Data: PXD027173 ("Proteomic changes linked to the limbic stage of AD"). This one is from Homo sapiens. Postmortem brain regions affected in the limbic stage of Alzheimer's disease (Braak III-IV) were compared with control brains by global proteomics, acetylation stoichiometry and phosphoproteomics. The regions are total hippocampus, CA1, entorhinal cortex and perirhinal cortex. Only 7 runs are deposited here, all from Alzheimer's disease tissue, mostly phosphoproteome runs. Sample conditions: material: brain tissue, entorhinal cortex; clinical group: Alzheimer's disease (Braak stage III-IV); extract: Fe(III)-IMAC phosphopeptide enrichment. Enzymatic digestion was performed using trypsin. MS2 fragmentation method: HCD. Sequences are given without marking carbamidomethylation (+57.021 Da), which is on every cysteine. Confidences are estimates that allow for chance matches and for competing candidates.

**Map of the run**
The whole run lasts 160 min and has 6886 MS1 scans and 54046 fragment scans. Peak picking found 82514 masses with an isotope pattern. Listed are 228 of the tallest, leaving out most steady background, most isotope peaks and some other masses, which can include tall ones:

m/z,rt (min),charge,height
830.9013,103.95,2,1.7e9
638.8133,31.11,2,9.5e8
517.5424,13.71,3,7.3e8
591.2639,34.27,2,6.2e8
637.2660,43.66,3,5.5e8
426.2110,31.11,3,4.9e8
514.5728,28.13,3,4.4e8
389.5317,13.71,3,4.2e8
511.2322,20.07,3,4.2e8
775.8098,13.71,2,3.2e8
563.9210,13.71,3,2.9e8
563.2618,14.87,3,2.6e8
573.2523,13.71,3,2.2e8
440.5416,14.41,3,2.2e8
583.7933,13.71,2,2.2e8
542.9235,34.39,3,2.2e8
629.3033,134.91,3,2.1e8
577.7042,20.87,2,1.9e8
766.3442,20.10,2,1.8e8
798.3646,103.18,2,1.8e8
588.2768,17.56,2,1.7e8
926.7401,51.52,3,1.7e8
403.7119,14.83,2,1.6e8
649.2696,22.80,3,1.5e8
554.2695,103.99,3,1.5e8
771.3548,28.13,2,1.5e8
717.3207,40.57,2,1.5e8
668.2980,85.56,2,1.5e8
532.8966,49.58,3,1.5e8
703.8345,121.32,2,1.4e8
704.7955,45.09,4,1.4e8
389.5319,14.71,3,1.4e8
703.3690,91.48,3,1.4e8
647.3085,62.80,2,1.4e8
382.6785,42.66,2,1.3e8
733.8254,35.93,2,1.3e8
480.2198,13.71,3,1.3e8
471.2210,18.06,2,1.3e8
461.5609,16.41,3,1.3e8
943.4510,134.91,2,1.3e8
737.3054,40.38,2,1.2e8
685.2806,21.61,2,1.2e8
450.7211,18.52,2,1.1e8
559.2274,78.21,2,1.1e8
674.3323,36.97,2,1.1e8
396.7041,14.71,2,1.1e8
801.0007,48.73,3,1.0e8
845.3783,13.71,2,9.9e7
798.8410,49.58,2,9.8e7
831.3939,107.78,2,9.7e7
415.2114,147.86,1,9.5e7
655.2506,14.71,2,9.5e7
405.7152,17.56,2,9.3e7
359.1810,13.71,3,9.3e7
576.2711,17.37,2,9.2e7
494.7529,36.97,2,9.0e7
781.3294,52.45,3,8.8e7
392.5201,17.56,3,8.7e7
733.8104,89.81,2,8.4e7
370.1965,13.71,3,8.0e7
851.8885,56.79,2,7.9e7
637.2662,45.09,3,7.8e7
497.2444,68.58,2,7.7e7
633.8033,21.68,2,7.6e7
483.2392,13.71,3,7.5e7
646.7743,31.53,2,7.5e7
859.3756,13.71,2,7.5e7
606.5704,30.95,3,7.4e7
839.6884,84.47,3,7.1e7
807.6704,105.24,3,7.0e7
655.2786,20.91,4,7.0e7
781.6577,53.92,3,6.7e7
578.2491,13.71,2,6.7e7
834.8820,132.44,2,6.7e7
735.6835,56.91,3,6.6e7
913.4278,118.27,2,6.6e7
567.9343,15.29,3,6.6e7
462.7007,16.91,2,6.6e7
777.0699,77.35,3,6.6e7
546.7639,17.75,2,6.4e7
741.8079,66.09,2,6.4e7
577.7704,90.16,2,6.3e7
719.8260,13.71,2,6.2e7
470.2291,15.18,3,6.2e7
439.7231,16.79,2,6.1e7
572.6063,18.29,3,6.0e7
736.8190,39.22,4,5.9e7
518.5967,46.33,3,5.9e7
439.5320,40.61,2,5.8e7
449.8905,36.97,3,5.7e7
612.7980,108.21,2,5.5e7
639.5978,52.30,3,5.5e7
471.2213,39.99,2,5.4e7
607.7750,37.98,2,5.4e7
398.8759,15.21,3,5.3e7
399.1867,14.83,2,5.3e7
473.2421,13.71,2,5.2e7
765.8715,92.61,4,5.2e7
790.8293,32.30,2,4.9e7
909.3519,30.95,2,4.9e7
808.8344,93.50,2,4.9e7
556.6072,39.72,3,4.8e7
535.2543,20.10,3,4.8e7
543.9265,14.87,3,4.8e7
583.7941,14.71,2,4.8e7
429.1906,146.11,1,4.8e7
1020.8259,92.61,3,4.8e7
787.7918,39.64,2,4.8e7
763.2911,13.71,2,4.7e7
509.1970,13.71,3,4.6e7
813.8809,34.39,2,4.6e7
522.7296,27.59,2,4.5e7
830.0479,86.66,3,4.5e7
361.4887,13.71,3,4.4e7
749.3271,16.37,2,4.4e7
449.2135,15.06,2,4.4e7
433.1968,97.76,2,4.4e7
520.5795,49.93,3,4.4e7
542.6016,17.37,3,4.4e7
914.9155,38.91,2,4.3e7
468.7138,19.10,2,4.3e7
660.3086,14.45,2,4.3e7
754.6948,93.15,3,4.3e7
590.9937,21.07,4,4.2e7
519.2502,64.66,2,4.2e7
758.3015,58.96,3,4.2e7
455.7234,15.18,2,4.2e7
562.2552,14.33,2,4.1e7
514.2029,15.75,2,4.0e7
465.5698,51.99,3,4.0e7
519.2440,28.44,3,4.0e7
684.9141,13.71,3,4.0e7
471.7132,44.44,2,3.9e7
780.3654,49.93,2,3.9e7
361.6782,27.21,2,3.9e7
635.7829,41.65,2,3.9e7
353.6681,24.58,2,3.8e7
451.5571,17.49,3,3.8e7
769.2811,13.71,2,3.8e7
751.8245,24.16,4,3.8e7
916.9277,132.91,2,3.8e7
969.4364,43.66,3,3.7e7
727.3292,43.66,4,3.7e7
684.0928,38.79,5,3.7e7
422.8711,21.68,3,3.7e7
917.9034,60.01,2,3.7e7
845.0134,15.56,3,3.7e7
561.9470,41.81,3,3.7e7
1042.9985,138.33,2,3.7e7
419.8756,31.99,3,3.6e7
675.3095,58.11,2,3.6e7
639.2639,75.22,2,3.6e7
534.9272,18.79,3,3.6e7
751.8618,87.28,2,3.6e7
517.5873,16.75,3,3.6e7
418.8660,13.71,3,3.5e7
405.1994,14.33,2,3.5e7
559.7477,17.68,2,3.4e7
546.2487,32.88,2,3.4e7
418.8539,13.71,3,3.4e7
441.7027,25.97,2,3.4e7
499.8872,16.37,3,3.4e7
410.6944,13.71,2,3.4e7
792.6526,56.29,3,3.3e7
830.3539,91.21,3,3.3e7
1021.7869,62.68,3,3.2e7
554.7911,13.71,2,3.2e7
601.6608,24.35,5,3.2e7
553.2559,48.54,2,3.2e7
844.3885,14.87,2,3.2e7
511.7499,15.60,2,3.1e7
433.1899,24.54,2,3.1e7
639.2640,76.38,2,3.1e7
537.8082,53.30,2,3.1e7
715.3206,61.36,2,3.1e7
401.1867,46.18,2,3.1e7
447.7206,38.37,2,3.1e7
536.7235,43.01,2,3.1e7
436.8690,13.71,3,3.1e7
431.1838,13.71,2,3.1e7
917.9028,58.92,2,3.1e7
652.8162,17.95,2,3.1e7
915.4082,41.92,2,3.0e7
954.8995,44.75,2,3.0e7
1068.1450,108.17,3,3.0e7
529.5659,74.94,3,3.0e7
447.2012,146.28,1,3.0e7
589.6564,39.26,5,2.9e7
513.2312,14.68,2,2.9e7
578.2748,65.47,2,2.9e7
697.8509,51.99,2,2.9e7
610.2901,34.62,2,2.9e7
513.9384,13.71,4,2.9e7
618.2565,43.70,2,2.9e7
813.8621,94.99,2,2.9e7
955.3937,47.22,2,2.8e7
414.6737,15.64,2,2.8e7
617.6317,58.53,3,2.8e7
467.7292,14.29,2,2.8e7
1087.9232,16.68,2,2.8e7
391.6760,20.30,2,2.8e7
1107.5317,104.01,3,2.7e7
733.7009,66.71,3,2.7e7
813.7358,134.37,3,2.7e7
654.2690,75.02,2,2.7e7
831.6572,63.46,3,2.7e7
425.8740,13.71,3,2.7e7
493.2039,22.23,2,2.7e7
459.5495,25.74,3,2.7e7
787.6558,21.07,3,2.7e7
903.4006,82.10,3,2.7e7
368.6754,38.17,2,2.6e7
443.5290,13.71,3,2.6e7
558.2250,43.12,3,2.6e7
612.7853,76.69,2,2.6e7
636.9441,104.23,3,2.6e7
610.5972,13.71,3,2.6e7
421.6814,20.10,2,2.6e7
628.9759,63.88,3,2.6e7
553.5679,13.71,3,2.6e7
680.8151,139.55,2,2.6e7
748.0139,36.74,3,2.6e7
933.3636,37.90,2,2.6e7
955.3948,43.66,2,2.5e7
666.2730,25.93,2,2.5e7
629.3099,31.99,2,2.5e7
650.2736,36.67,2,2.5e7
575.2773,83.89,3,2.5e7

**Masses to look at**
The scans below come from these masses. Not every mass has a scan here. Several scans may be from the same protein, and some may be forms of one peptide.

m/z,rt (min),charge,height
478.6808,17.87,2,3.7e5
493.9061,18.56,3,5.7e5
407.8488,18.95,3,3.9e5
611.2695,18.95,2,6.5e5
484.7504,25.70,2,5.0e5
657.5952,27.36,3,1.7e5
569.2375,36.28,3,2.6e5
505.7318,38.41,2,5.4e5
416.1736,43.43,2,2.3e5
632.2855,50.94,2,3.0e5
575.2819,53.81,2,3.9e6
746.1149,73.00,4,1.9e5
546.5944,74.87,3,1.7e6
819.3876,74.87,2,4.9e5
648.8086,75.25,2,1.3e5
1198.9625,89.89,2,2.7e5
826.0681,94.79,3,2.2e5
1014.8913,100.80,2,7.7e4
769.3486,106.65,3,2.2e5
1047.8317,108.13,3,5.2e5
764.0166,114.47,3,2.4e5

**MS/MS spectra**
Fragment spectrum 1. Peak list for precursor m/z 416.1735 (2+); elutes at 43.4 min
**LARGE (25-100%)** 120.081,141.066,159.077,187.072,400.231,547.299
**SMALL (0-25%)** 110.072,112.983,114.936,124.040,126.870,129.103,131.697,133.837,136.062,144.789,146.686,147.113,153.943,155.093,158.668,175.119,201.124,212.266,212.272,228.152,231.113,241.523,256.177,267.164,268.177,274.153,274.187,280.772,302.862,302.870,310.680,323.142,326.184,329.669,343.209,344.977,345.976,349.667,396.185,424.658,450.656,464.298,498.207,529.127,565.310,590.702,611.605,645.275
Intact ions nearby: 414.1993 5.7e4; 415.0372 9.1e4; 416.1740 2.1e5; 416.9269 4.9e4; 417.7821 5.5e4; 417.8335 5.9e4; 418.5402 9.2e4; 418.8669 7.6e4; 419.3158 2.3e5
Leading candidate: GEFGS[+79.9663]VR, very high, 98%
Fragment matches: y1 (175.119), y2 (274.187), y4 (498.207), y5 (645.275), y5^2+ (323.142), b2 (187.072), y2-18 (256.177), y3-98 (343.209), y4-98 (400.231), y5-98 (547.299), y5-98^2+ (274.153), a2 (159.077), immonium F (120.081)

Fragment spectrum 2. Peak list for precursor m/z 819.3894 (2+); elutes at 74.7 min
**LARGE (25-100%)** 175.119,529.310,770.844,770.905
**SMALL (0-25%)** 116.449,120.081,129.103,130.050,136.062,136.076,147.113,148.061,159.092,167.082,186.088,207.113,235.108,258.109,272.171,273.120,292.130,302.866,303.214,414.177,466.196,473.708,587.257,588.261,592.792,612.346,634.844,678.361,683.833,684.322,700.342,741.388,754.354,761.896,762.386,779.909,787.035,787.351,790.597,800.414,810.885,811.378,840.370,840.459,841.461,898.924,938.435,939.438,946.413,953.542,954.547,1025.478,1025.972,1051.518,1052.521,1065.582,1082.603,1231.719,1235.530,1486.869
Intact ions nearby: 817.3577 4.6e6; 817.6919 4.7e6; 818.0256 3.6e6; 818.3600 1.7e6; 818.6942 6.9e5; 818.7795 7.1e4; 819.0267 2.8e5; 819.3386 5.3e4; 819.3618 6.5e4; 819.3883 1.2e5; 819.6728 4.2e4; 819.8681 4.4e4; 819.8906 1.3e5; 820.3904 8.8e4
Leading candidate: ANSWQLVET[+79.9663]PEKR, very high, 99%
Fragment matches: y1 (175.119), y2 (303.214), y4 (529.310), y7 (938.435), y8 (1051.518), b2 (186.088), b3 (273.120), b5 (587.257), b6 (700.342), y5-98 (612.346), y6-98 (741.388), y7-98 (840.459), y8-98 (953.542), immonium W (159.092), y7 M+1 (939.438)

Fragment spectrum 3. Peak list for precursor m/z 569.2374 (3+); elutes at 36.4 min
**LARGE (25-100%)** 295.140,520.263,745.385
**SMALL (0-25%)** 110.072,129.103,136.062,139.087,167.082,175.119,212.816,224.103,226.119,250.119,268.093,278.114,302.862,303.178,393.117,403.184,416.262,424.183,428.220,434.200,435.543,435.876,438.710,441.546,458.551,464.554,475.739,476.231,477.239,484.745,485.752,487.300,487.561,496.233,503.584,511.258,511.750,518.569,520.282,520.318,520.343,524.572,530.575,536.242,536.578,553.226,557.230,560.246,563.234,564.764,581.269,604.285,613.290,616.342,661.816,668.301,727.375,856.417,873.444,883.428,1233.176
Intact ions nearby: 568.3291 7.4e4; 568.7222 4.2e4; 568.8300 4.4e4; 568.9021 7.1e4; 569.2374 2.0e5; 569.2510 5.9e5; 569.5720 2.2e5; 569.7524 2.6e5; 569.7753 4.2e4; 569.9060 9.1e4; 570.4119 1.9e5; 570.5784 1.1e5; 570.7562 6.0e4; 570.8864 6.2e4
Leading candidate: ESS[+79.9663]PPHSVHSFSGDR, moderate, 75%; else ES[+79.9663]SPPHSVHSFSGDR, very low, 15%
Fragment matches (top candidate): y1 (175.119), y4 (434.200), y5 (581.269), y6 (668.301), y7^2+ (403.184), y9^2+ (496.233), y10^2+ (564.764), y11^2+ (613.290), y12^2+ (661.816), y12^3+ (441.546), y11-18^2+ (604.285), parent-98^3+ (536.578), parent-18^3+ (563.234), immonium H (110.072)

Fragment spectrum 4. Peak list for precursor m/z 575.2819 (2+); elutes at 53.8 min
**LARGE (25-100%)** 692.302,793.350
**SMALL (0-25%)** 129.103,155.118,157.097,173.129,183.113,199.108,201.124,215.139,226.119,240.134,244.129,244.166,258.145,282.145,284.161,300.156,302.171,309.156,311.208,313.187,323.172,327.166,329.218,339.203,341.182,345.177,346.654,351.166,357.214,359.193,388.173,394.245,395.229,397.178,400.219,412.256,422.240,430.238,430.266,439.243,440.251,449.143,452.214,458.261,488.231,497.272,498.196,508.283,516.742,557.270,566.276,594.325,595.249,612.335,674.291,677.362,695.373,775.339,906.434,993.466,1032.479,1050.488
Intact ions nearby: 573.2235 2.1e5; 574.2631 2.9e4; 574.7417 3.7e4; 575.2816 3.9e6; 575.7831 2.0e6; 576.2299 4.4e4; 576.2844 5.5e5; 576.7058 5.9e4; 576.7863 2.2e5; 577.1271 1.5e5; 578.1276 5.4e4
Leading candidate: VGSLTPPSS[+79.9663]PK, high, 90%; else VGSLTPPS[+79.9663]SPK, very low, 10%
Fragment matches (top candidate): y2 (244.166), y4 (498.196), y5 (595.249), y6 (692.302), y6^2+ (346.654), y7 (793.350), y7^2+ (397.178), y8 (906.434), y9 (993.466), y10 (1050.488), b2 (157.097), b3 (244.129), b4 (357.214), b5 (458.261), y3-98 (313.187), y4-98 (400.219), y5-98 (497.272), y6-98 (594.325), y6-18 (674.291), y7-98 (695.373), y7-18 (775.339), y7-18^2+ (388.173), y9-18^2+ (488.231), y10-18 (1032.479), y10-18^2+ (516.742), b3-18 (226.119), b4-18 (339.203), b5-18 (440.251), a2 (129.103), a4 (329.218), a5 (430.266), parent-18^2+ (566.276), internal SL-28 (173.129), internal SL-18 (183.113), internal TP (199.108), internal SL (201.124), internal LT (215.139), internal GSL-18 (240.134), internal GSL (258.145), internal PPS (282.145), internal SLT-18 (284.161), internal SLT (302.171), internal GSLT (359.193), internal PPSS[+79.9663] (449.143)

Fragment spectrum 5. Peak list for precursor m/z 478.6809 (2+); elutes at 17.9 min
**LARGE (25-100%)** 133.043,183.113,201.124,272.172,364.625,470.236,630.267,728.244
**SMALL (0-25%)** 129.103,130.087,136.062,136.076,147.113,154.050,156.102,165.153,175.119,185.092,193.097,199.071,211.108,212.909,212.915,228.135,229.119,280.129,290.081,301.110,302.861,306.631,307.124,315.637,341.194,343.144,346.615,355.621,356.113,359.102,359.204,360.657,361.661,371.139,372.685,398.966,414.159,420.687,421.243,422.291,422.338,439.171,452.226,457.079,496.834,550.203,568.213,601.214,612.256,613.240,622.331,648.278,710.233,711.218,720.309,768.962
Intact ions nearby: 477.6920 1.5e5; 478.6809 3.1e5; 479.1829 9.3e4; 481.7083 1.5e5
Leading candidate: EVCES[+79.9663]PR, very high, 99%
Fragment matches: y1 (175.119), y2 (272.172), y3 (439.171), y4 (568.213), y5 (728.244), y5^2+ (364.625), y6^2+ (414.159), b2 (229.119), y3-98 (341.194), y4-98 (470.236), y4-18 (550.203), y5-98 (630.267), y5-18 (710.233), y5-17 (711.218), y5-98^2+ (315.637), y5-18^2+ (355.621), y5-17^2+ (356.113), b2-18 (211.108), b3-18 (371.139), a2 (201.124), internal CE (290.081), internal CES[+79.9663] (457.079), immonium C(cam) (133.043)

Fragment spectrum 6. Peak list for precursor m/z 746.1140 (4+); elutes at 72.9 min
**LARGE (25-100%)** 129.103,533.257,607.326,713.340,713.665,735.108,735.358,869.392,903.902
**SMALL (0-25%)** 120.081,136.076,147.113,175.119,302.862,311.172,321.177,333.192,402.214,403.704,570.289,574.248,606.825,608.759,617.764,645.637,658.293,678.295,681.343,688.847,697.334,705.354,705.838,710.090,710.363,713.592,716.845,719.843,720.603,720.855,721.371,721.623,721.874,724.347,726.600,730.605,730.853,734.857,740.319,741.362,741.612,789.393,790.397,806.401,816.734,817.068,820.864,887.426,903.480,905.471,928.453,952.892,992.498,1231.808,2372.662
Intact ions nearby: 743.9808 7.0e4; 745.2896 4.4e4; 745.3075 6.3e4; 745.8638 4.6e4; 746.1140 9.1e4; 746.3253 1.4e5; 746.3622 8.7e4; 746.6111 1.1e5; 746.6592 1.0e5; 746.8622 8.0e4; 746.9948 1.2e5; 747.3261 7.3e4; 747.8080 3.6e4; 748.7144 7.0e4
Leading candidate: none found

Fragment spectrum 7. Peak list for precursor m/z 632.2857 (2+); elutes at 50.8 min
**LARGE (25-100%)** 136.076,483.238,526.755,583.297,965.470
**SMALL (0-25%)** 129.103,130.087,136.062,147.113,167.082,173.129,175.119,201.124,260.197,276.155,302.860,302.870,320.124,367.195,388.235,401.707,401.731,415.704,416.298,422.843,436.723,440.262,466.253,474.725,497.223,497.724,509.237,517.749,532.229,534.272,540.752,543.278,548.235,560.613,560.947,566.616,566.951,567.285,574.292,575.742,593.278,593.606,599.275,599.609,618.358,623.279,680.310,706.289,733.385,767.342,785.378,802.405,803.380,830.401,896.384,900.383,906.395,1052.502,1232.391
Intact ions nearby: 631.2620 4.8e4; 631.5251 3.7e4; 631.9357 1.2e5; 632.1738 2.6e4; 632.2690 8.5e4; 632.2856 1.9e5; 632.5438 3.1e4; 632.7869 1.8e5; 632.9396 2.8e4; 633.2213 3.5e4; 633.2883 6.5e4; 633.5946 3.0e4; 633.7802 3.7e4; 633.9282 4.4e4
Leading candidate: LSYS[+79.9663]DSDLKR, very high, 99%
Fragment matches: y1 (175.119), y3 (416.298), y5 (618.358), y6 (733.385), y6^2+ (367.195), y7 (900.383), y8^2+ (532.229), y9^2+ (575.742), b2 (201.124), y7-98 (802.405), y7-98^2+ (401.707), y8-98 (965.470), y8-98^2+ (483.238), y9-98 (1052.502), y9-98^2+ (526.755), b5-98 (548.235), a2 (173.129), parent-98^2+ (583.297), parent-18^2+ (623.279), immonium Y (136.076)

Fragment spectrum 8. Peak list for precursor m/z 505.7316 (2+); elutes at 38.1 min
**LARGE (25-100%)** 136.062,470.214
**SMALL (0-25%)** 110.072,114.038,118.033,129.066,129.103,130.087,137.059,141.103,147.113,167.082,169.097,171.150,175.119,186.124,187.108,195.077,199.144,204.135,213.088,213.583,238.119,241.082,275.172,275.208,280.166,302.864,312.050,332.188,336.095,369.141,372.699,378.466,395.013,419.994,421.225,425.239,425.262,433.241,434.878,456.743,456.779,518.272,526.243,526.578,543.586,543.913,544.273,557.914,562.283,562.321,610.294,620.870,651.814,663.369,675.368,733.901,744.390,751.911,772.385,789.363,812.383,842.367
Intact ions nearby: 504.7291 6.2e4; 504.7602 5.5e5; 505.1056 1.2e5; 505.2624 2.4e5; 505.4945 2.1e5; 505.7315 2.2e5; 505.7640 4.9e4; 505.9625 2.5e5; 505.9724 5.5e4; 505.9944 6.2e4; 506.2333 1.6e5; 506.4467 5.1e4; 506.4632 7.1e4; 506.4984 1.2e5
Leading candidate: APS[+79.9663]LEGTAGK, very high, 99%
Fragment matches: y1 (147.113), y2 (204.135), y3 (275.172), y5 (433.241), y6 (562.283), y7 (675.368), y8 (842.367), y9^2+ (470.214), b2 (169.097), b3 (336.095), y1-18 (129.103), y1-17 (130.087), y2-18 (186.124), y2-17 (187.108), y6-18 (544.273), y8-98 (744.390), y8-98^2+ (372.699), y9-98^2+ (421.225), b3-98 (238.119), a2 (141.103), parent-98^2+ (456.743)

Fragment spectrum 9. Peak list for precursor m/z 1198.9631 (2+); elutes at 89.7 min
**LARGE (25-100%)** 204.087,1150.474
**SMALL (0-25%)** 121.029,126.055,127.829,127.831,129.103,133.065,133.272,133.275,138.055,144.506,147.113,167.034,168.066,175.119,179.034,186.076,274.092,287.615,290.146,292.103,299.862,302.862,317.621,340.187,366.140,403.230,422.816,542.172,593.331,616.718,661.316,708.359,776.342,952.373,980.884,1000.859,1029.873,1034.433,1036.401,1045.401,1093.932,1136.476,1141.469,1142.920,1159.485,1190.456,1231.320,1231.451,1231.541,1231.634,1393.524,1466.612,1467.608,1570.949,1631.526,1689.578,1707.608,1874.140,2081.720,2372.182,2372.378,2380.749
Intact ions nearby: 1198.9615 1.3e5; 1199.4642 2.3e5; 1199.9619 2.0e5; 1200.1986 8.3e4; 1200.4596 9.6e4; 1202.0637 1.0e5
Leading candidate: LPEGPVDS[+79.9663]EDDEEEDEEIDR, high, 90%
Fragment matches: y1 (175.119), y2 (290.146), y3 (403.230), y5 (661.316), y6 (776.342), y8 (1034.433), y11 (1393.524), y13 (1689.578), y16^2+ (1000.859), b3 (340.187), b6 (593.331), b7 (708.359), b11-98 (1136.476), parent-17^2+ (1190.456)

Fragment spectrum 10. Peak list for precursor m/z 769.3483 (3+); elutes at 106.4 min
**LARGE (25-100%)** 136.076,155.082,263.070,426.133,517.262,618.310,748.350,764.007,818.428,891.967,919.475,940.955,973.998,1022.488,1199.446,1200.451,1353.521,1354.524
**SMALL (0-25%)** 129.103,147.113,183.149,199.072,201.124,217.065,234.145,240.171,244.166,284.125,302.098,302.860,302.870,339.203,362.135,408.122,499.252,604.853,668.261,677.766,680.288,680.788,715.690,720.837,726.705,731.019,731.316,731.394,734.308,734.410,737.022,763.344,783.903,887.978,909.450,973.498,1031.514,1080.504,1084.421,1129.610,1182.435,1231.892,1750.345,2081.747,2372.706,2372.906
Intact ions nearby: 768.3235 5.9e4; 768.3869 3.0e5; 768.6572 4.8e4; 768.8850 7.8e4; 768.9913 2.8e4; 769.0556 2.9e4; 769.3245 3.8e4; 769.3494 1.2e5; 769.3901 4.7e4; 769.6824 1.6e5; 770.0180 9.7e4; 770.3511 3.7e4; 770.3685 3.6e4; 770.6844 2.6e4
Leading candidate: M[+15.9949]DYGEELRS[+79.9663]PITSLTPGESK, very high, 99%
Fragment matches: y1 (147.113), y2 (234.145), y5 (517.262), y6 (618.310), y7 (731.394), y8 (818.428), y9 (919.475), y11 (1129.610), y17^2+ (940.955), y18^2+ (1022.488), b2 (263.070), b3 (426.133), y1-18 (129.103), y5-18 (499.252), y14-98^2+ (734.410), y17-98^2+ (891.967), y18-98^2+ (973.498), b2-64 (199.072), b3-64 (362.135), b3-18 (408.122), parent-18^3+ (763.344), internal PG (155.082), internal SL (201.124), internal PGE (284.125), immonium Y (136.076), y18-98^2+ M+1 (973.998)

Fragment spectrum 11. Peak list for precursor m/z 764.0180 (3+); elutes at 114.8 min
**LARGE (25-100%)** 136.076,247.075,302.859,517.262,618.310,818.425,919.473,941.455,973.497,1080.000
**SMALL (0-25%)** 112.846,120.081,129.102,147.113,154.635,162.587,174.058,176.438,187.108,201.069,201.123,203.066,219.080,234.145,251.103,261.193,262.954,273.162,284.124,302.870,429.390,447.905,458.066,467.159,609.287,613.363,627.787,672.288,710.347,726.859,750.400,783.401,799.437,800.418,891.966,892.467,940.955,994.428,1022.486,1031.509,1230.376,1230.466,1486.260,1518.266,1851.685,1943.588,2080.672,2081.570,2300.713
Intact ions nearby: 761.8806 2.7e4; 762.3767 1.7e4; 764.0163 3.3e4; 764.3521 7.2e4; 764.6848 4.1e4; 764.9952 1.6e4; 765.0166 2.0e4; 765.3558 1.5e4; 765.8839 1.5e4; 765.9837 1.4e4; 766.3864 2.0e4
Against scan 10, this peptide measures about 15.99 Da lighter. The peaks in common include scan 10's y1, y2, y5, y6, y8, y9, y17^2+ and y18^2+. Shifted by that mass: scan 10's b2 to 247.075.
Leading candidate: MDYGEELRS[+79.9663]PITSLTPGESK, very high, 99%
Fragment matches: y1 (147.113), y2 (234.145), y5 (517.262), y6 (618.310), y8 (818.425), y9 (919.473), y13^2+ (726.859), y14^2+ (783.401), y17^2+ (940.955), y18^2+ (1022.486), y19^2+ (1080.000), b2 (247.075), b4 (467.159), b8 (994.428), y1-18 (129.102), y8-18 (800.418), y17-98^2+ (891.966), y18-98^2+ (973.497), a2 (219.080), internal SL (201.123), internal PGE (284.124), immonium Y (136.076), y17-98^2+ M+1 (892.467), y17^2+ M+1 (941.455)

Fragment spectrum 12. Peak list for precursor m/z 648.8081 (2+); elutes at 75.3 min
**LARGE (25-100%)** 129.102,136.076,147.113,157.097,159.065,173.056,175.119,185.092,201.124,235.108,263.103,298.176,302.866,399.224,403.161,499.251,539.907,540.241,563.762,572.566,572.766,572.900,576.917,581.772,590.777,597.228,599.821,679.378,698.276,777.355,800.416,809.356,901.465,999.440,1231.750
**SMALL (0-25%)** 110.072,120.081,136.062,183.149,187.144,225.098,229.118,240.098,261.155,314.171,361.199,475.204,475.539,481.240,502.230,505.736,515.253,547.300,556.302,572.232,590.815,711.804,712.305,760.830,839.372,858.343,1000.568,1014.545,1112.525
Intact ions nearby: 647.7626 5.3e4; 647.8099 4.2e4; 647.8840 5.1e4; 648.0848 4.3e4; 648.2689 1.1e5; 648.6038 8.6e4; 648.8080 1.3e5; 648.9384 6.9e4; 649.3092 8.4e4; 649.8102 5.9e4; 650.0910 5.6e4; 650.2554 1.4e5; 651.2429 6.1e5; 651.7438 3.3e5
Leading candidate: SPITSLTPGES[+79.9663]K, very high, 99%
Fragment matches: y1 (147.113), y5 (597.228), y6 (698.276), y9 (999.440), y10 (1112.525), b2 (185.092), b3 (298.176), b4 (399.224), y1-18 (129.102), y5-98 (499.251), y8-98 (800.416), y9-98 (901.465), y10-98 (1014.545), y11-98^2+ (556.302), a2 (157.097), parent-98^2+ (599.821)

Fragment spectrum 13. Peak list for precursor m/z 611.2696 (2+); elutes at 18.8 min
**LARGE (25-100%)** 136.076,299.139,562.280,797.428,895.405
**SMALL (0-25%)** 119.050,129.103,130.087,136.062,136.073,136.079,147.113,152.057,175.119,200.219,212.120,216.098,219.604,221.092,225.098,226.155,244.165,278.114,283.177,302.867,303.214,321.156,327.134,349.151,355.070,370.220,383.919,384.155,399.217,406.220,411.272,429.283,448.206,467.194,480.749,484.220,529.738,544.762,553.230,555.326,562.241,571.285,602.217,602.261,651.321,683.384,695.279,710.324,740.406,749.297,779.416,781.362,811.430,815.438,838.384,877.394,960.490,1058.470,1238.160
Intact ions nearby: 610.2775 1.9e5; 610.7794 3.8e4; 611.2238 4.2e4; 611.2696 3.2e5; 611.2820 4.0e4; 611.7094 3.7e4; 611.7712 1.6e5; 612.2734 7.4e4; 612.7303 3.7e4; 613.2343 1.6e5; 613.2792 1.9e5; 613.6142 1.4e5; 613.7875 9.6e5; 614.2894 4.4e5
Leading candidate: YYGGAGGS[+79.9663]PGKK, very high, 99%
Fragment matches: y1 (147.113), y4 (429.283), y7 (710.324), y8 (781.362), y9 (838.384), y10 (895.405), y10^2+ (448.206), y11 (1058.470), y11^2+ (529.738), b2 (327.134), b3 (384.155), y1-18 (129.103), y1-17 (130.087), y4-18 (411.272), y6-98 (555.326), y8-98 (683.384), y9-98 (740.406), y10-98 (797.428), y10-18 (877.394), y10-98^2+ (399.217), y11-98 (960.490), y11-98^2+ (480.749), b8-98 (695.279), a2 (299.139), parent-98^2+ (562.280), parent-18^2+ (602.261), internal YG (221.092), internal YGG (278.114), internal PGK (283.177), internal YGGA (349.151), immonium Y (136.076)

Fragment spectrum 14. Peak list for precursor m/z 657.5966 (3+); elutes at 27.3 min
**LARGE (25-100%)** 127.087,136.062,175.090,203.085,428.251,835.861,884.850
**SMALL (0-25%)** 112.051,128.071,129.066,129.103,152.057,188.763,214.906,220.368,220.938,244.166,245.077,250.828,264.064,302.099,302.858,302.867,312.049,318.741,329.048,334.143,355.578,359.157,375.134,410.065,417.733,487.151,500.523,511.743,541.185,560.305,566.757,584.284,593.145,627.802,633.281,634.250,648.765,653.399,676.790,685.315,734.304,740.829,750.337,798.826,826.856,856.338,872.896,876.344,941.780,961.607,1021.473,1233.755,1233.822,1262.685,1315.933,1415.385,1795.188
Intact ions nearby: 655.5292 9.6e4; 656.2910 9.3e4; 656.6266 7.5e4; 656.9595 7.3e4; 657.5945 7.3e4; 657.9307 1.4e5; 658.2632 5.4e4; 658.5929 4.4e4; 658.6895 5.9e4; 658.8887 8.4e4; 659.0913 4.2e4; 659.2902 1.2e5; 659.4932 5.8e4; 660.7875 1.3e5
Leading candidate: AMGDEDSDESGGS[+79.9663]PKPSPK, high, 85%; else AMGDEDSDES[+79.9663]GGSPKPSPK, very low, 15%
Fragment matches (top candidate): y2 (244.166), y4 (428.251), y6 (653.399), y10 (1021.473), y12^2+ (633.281), y13^2+ (676.790), y14^2+ (734.304), y15^2+ (798.826), y16^2+ (856.338), y17^2+ (884.850), b2 (203.085), b4 (375.134), y1-18 (129.103), y11-18^2+ (566.757), y12-98^2+ (584.284), y13-98^2+ (627.802), y14-98^2+ (685.315), y17-98^2+ (835.861), y17-17^2+ (876.344), a2 (175.090), internal DE (245.077), internal GDE (302.099)

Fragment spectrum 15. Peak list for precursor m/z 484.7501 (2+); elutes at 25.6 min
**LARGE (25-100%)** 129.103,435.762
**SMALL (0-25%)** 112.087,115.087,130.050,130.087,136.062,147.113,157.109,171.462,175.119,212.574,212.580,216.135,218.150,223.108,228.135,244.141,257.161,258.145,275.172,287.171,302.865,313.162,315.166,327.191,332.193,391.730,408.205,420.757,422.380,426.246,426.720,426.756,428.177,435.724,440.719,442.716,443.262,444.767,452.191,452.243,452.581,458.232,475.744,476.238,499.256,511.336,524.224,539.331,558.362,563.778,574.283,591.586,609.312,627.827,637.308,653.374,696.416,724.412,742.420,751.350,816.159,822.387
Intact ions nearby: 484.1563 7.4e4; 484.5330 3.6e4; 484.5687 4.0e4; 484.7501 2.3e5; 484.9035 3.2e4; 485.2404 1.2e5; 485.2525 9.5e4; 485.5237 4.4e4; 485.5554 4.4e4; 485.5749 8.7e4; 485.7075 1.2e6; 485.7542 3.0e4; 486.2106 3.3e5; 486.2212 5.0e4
Leading candidate: RSS[+79.9663]LLNAK, moderate, 80%; else RSS[+79.9663]ILNAK, very low, 15%; else RS[+79.9663]SLLNAK, very low, 5%
Fragment matches (top candidate): y1 (147.113), y2 (218.150), y3 (332.193), y5 (558.362), b2 (244.141), b4 (524.224), b5 (637.308), b6 (751.350), b7 (822.387), y1-18 (129.103), y1-17 (130.087), y3-17 (315.166), b3-98 (313.162), b4-98 (426.246), b5-98 (539.331), b6-98 (653.374), b6-98^2+ (327.191), b7-98 (724.412), a5 (609.312), parent-98^2+ (435.762), parent-18^2+ (475.744), parent-17^2+ (476.238), internal LN (228.135), immonium R-17 (112.087)

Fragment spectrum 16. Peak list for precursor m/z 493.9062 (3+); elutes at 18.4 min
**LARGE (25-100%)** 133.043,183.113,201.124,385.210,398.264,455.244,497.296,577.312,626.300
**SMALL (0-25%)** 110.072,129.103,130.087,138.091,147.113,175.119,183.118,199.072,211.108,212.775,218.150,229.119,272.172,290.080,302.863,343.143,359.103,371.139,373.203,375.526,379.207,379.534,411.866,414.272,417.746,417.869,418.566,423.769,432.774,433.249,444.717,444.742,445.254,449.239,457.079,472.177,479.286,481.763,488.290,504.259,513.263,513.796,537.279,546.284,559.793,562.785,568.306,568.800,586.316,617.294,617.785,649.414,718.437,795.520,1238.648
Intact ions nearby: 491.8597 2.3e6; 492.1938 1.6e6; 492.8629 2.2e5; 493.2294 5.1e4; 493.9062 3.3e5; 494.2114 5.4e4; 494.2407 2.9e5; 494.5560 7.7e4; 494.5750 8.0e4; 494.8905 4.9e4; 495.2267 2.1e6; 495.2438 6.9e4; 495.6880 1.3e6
Against scan 5, the neutral mass is about 523.35 Da heavier. The peaks in common include that scan's b2. Shifted by that mass, divided by the ion's charge: that scan's y2 to 795.520 (y7 here), y5^2+ to 626.300 (y10^2+ here).
Leading candidate: EVCES[+79.9663]PRKPVAK, very high, 99%
Fragment matches: y1 (147.113), y2 (218.150), y4 (414.272), y7 (795.520), y7^2+ (398.264), y8^2+ (481.763), y9^2+ (546.284), y10^2+ (626.300), y10^3+ (417.869), b2 (229.119), y1-18 (129.103), y1-17 (130.087), y8-98^2+ (432.774), y9-98^2+ (497.296), y9-18^2+ (537.279), y10-98^2+ (577.312), y10-18^2+ (617.294), y10-17^2+ (617.785), b2-18 (211.108), b3-18 (371.139), a2 (201.124), internal CE (290.080), internal CES[+79.9663] (457.079), internal PRKPVA (649.414), immonium C(cam) (133.043)

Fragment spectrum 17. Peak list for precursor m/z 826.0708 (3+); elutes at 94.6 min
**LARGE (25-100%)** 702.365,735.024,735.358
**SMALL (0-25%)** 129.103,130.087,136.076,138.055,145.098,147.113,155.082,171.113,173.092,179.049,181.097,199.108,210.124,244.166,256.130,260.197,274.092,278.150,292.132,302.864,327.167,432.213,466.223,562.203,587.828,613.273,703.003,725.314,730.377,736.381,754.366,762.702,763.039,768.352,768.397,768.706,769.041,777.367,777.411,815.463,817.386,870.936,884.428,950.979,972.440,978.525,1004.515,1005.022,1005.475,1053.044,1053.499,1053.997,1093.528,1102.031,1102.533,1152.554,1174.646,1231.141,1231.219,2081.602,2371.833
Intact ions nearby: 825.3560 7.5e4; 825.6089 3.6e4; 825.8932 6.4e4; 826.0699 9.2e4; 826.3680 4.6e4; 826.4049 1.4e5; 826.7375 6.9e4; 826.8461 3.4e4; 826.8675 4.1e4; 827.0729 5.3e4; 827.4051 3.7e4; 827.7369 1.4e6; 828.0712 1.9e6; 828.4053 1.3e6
Leading candidate: ATTPPNQGRPDS[+79.9663]PVYANLQELK, high, 90%
Fragment matches: y1 (147.113), y2 (260.197), y7 (815.463), y8 (978.525), y10 (1174.646), y10^2+ (587.828), y13^2+ (777.367), y18^2+ (1053.499), y19^2+ (1102.031), y19^3+ (735.024), y20^2+ (1152.554), y20^3+ (768.706), b2 (173.092), y1-18 (129.103), y1-17 (130.087), y18-98^2+ (1004.515), y19-98^2+ (1053.044), y19-17^2+ (1093.528), b2-18 (155.082), b3-18 (256.130), a2 (145.098), immonium Y (136.076), y19^3+ M+1 (735.358), y20^3+ M+1 (769.041), y18-98^2+ M+1 (1005.022), y18^2+ M+1 (1053.997), y19^2+ M+1 (1102.533)

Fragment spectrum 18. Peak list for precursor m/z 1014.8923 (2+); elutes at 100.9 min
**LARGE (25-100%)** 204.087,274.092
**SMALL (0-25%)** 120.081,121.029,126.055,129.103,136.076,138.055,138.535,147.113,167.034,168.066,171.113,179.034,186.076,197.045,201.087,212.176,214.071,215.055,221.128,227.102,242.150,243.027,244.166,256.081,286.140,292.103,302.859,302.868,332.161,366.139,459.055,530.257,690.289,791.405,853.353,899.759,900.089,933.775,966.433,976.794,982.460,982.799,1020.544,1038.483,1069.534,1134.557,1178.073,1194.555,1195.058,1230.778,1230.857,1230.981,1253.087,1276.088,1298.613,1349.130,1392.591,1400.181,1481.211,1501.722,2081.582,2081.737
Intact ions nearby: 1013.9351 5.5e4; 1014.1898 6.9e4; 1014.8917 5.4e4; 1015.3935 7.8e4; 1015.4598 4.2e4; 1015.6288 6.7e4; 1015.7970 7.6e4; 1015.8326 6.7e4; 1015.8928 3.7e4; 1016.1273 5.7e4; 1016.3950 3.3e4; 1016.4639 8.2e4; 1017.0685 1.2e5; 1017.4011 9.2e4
Leading candidate: GDIYCS[+79.9663]DTALYCPEER, moderate, 70%; else GDIYCSDT[+79.9663]ALYCPEER, very low, 10%; else GDIY[+79.9663]CSDTALYCPEER, very low, 10%
Fragment matches (top candidate): y4 (530.257), y5 (690.289), y6 (853.353), y7 (966.433), b3 (286.140), immonium Y (136.076)

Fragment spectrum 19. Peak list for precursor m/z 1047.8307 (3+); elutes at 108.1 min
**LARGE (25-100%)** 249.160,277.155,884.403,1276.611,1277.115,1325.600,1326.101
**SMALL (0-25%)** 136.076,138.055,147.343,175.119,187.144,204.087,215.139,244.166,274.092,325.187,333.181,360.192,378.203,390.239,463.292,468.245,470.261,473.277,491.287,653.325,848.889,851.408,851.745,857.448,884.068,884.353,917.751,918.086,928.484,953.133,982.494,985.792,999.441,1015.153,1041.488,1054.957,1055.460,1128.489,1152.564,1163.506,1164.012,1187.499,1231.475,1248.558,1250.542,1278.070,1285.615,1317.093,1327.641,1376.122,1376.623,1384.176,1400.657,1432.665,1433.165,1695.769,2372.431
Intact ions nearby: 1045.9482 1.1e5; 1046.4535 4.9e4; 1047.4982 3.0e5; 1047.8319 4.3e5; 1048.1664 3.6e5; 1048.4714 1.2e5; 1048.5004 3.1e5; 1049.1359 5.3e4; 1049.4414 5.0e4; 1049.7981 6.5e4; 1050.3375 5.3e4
Leading candidate: YILTPGGLAEQPGQAEHQPES[+79.9663]PLNETQR as its M+1 isotope, high, 90%
Fragment matches: y1 (175.119), y7 (857.448), y10 (1250.542), y17^2+ (999.441), y20^2+ (1163.506), y22^2+ (1248.558), y24^2+ (1325.600), y25^2+ (1376.122), y25^3+ (917.751), y26^2+ (1432.665), b2 (277.155), b3 (390.239), b4 (491.287), y10-98 (1152.564), y18-17^2+ (1054.957), y24-98^2+ (1276.611), y24-17^2+ (1317.093), b4-18 (473.277), a2 (249.160), a4 (463.292), parent-18^3+ (1041.488), internal PLN (325.187), immonium Y (136.076), y25^3+ M+1 (918.086), y18-17^2+ M+1 (1055.460), y20^2+ M+1 (1164.012), y24-98^2+ M+1 (1277.115), y24^2+ M+1 (1326.101), y25^2+ M+1 (1376.623), y26^2+ M+1 (1433.165)

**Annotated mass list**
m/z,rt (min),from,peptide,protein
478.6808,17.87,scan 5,EVCES[+79.9663]PR,SYT11
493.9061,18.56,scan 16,EVCES[+79.9663]PRKPVAK,SYT11
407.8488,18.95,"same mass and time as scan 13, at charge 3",YYGGAGGS[+79.9663]PGKK,BEGAIN
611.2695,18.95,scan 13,YYGGAGGS[+79.9663]PGKK,BEGAIN
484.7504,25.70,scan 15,RSS[+79.9663]LLNAK (site uncertain),RAPGEF6 (or a close relative)
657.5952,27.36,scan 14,AMGDEDSDESGGS[+79.9663]PKPSPK (site uncertain),DLGAP4
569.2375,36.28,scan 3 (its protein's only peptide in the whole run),ESS[+79.9663]PPHSVHSFSGDR (site uncertain),ZIM2 (or a close relative) (rests on one peptide)
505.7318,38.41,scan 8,APS[+79.9663]LEGTAGK,DLGAP4
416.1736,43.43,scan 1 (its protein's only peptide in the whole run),GEFGS[+79.9663]VR,TYRO3 (rests on one peptide)
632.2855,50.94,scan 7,LSYS[+79.9663]DSDLKR,PTPDC1
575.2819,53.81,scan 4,VGSLTPPSS[+79.9663]PK (site uncertain),AAK1
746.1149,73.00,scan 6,unassigned,-
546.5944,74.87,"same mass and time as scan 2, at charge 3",ANSWQLVET[+79.9663]PEKR,DLGAP4
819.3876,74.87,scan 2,ANSWQLVET[+79.9663]PEKR,DLGAP4
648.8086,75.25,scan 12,SPITSLTPGES[+79.9663]K,SYT11
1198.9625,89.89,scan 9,LPEGPVDS[+79.9663]EDDEEEDEEIDR,RAPGEF6
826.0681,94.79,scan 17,ATTPPNQGRPDS[+79.9663]PVYANLQELK,ARHGAP12
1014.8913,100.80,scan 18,GDIYCS[+79.9663]DTALYCPEER (site uncertain),BEGAIN
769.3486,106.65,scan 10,M[+15.9949]DYGEELRS[+79.9663]PITSLTPGESK,SYT11
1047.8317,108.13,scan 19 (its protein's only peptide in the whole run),YILTPGGLAEQPGQAEHQPES[+79.9663]PLNETQR as its M+1 isotope,TYRO3 (rests on one peptide)
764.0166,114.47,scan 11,MDYGEELRS[+79.9663]PITSLTPGESK,SYT11

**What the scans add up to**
- Scans 1 and 19: 2 peptides of Tyrosine-protein kinase receptor TYRO3 (TYRO3, Q06418). These scans cover residues 527-533 and 849-876 of its 890 residues.
- Scans 2, 8 and 14: 3 peptides of Disks large-associated protein 4 (DLGAP4, Q9Y2H0). These scans cover residues 154-163, 372-390 and 907-919 of its 992 residues.
- Scans 5, 10, 11, 12 and 16: 4 peptides of Synaptotagmin-11 (SYT11, Q9BT88). These scans cover residues 126-145 and 413-424 of its 431 residues.
- Scans 9 and 15: 2 peptides of Rap guanine nucleotide exchange factor 6 (RAPGEF6, Q8TEU7). These scans cover residues 223-242 and 1092-1099 of its 1601 residues. 1 of the peptides could also come from a close relative.
- Scans 13 and 18: 2 peptides of Brain-enriched guanylate kinase-associated protein (BEGAIN, Q9BUH8). These scans cover residues 224-239 and 448-459 of its 593 residues.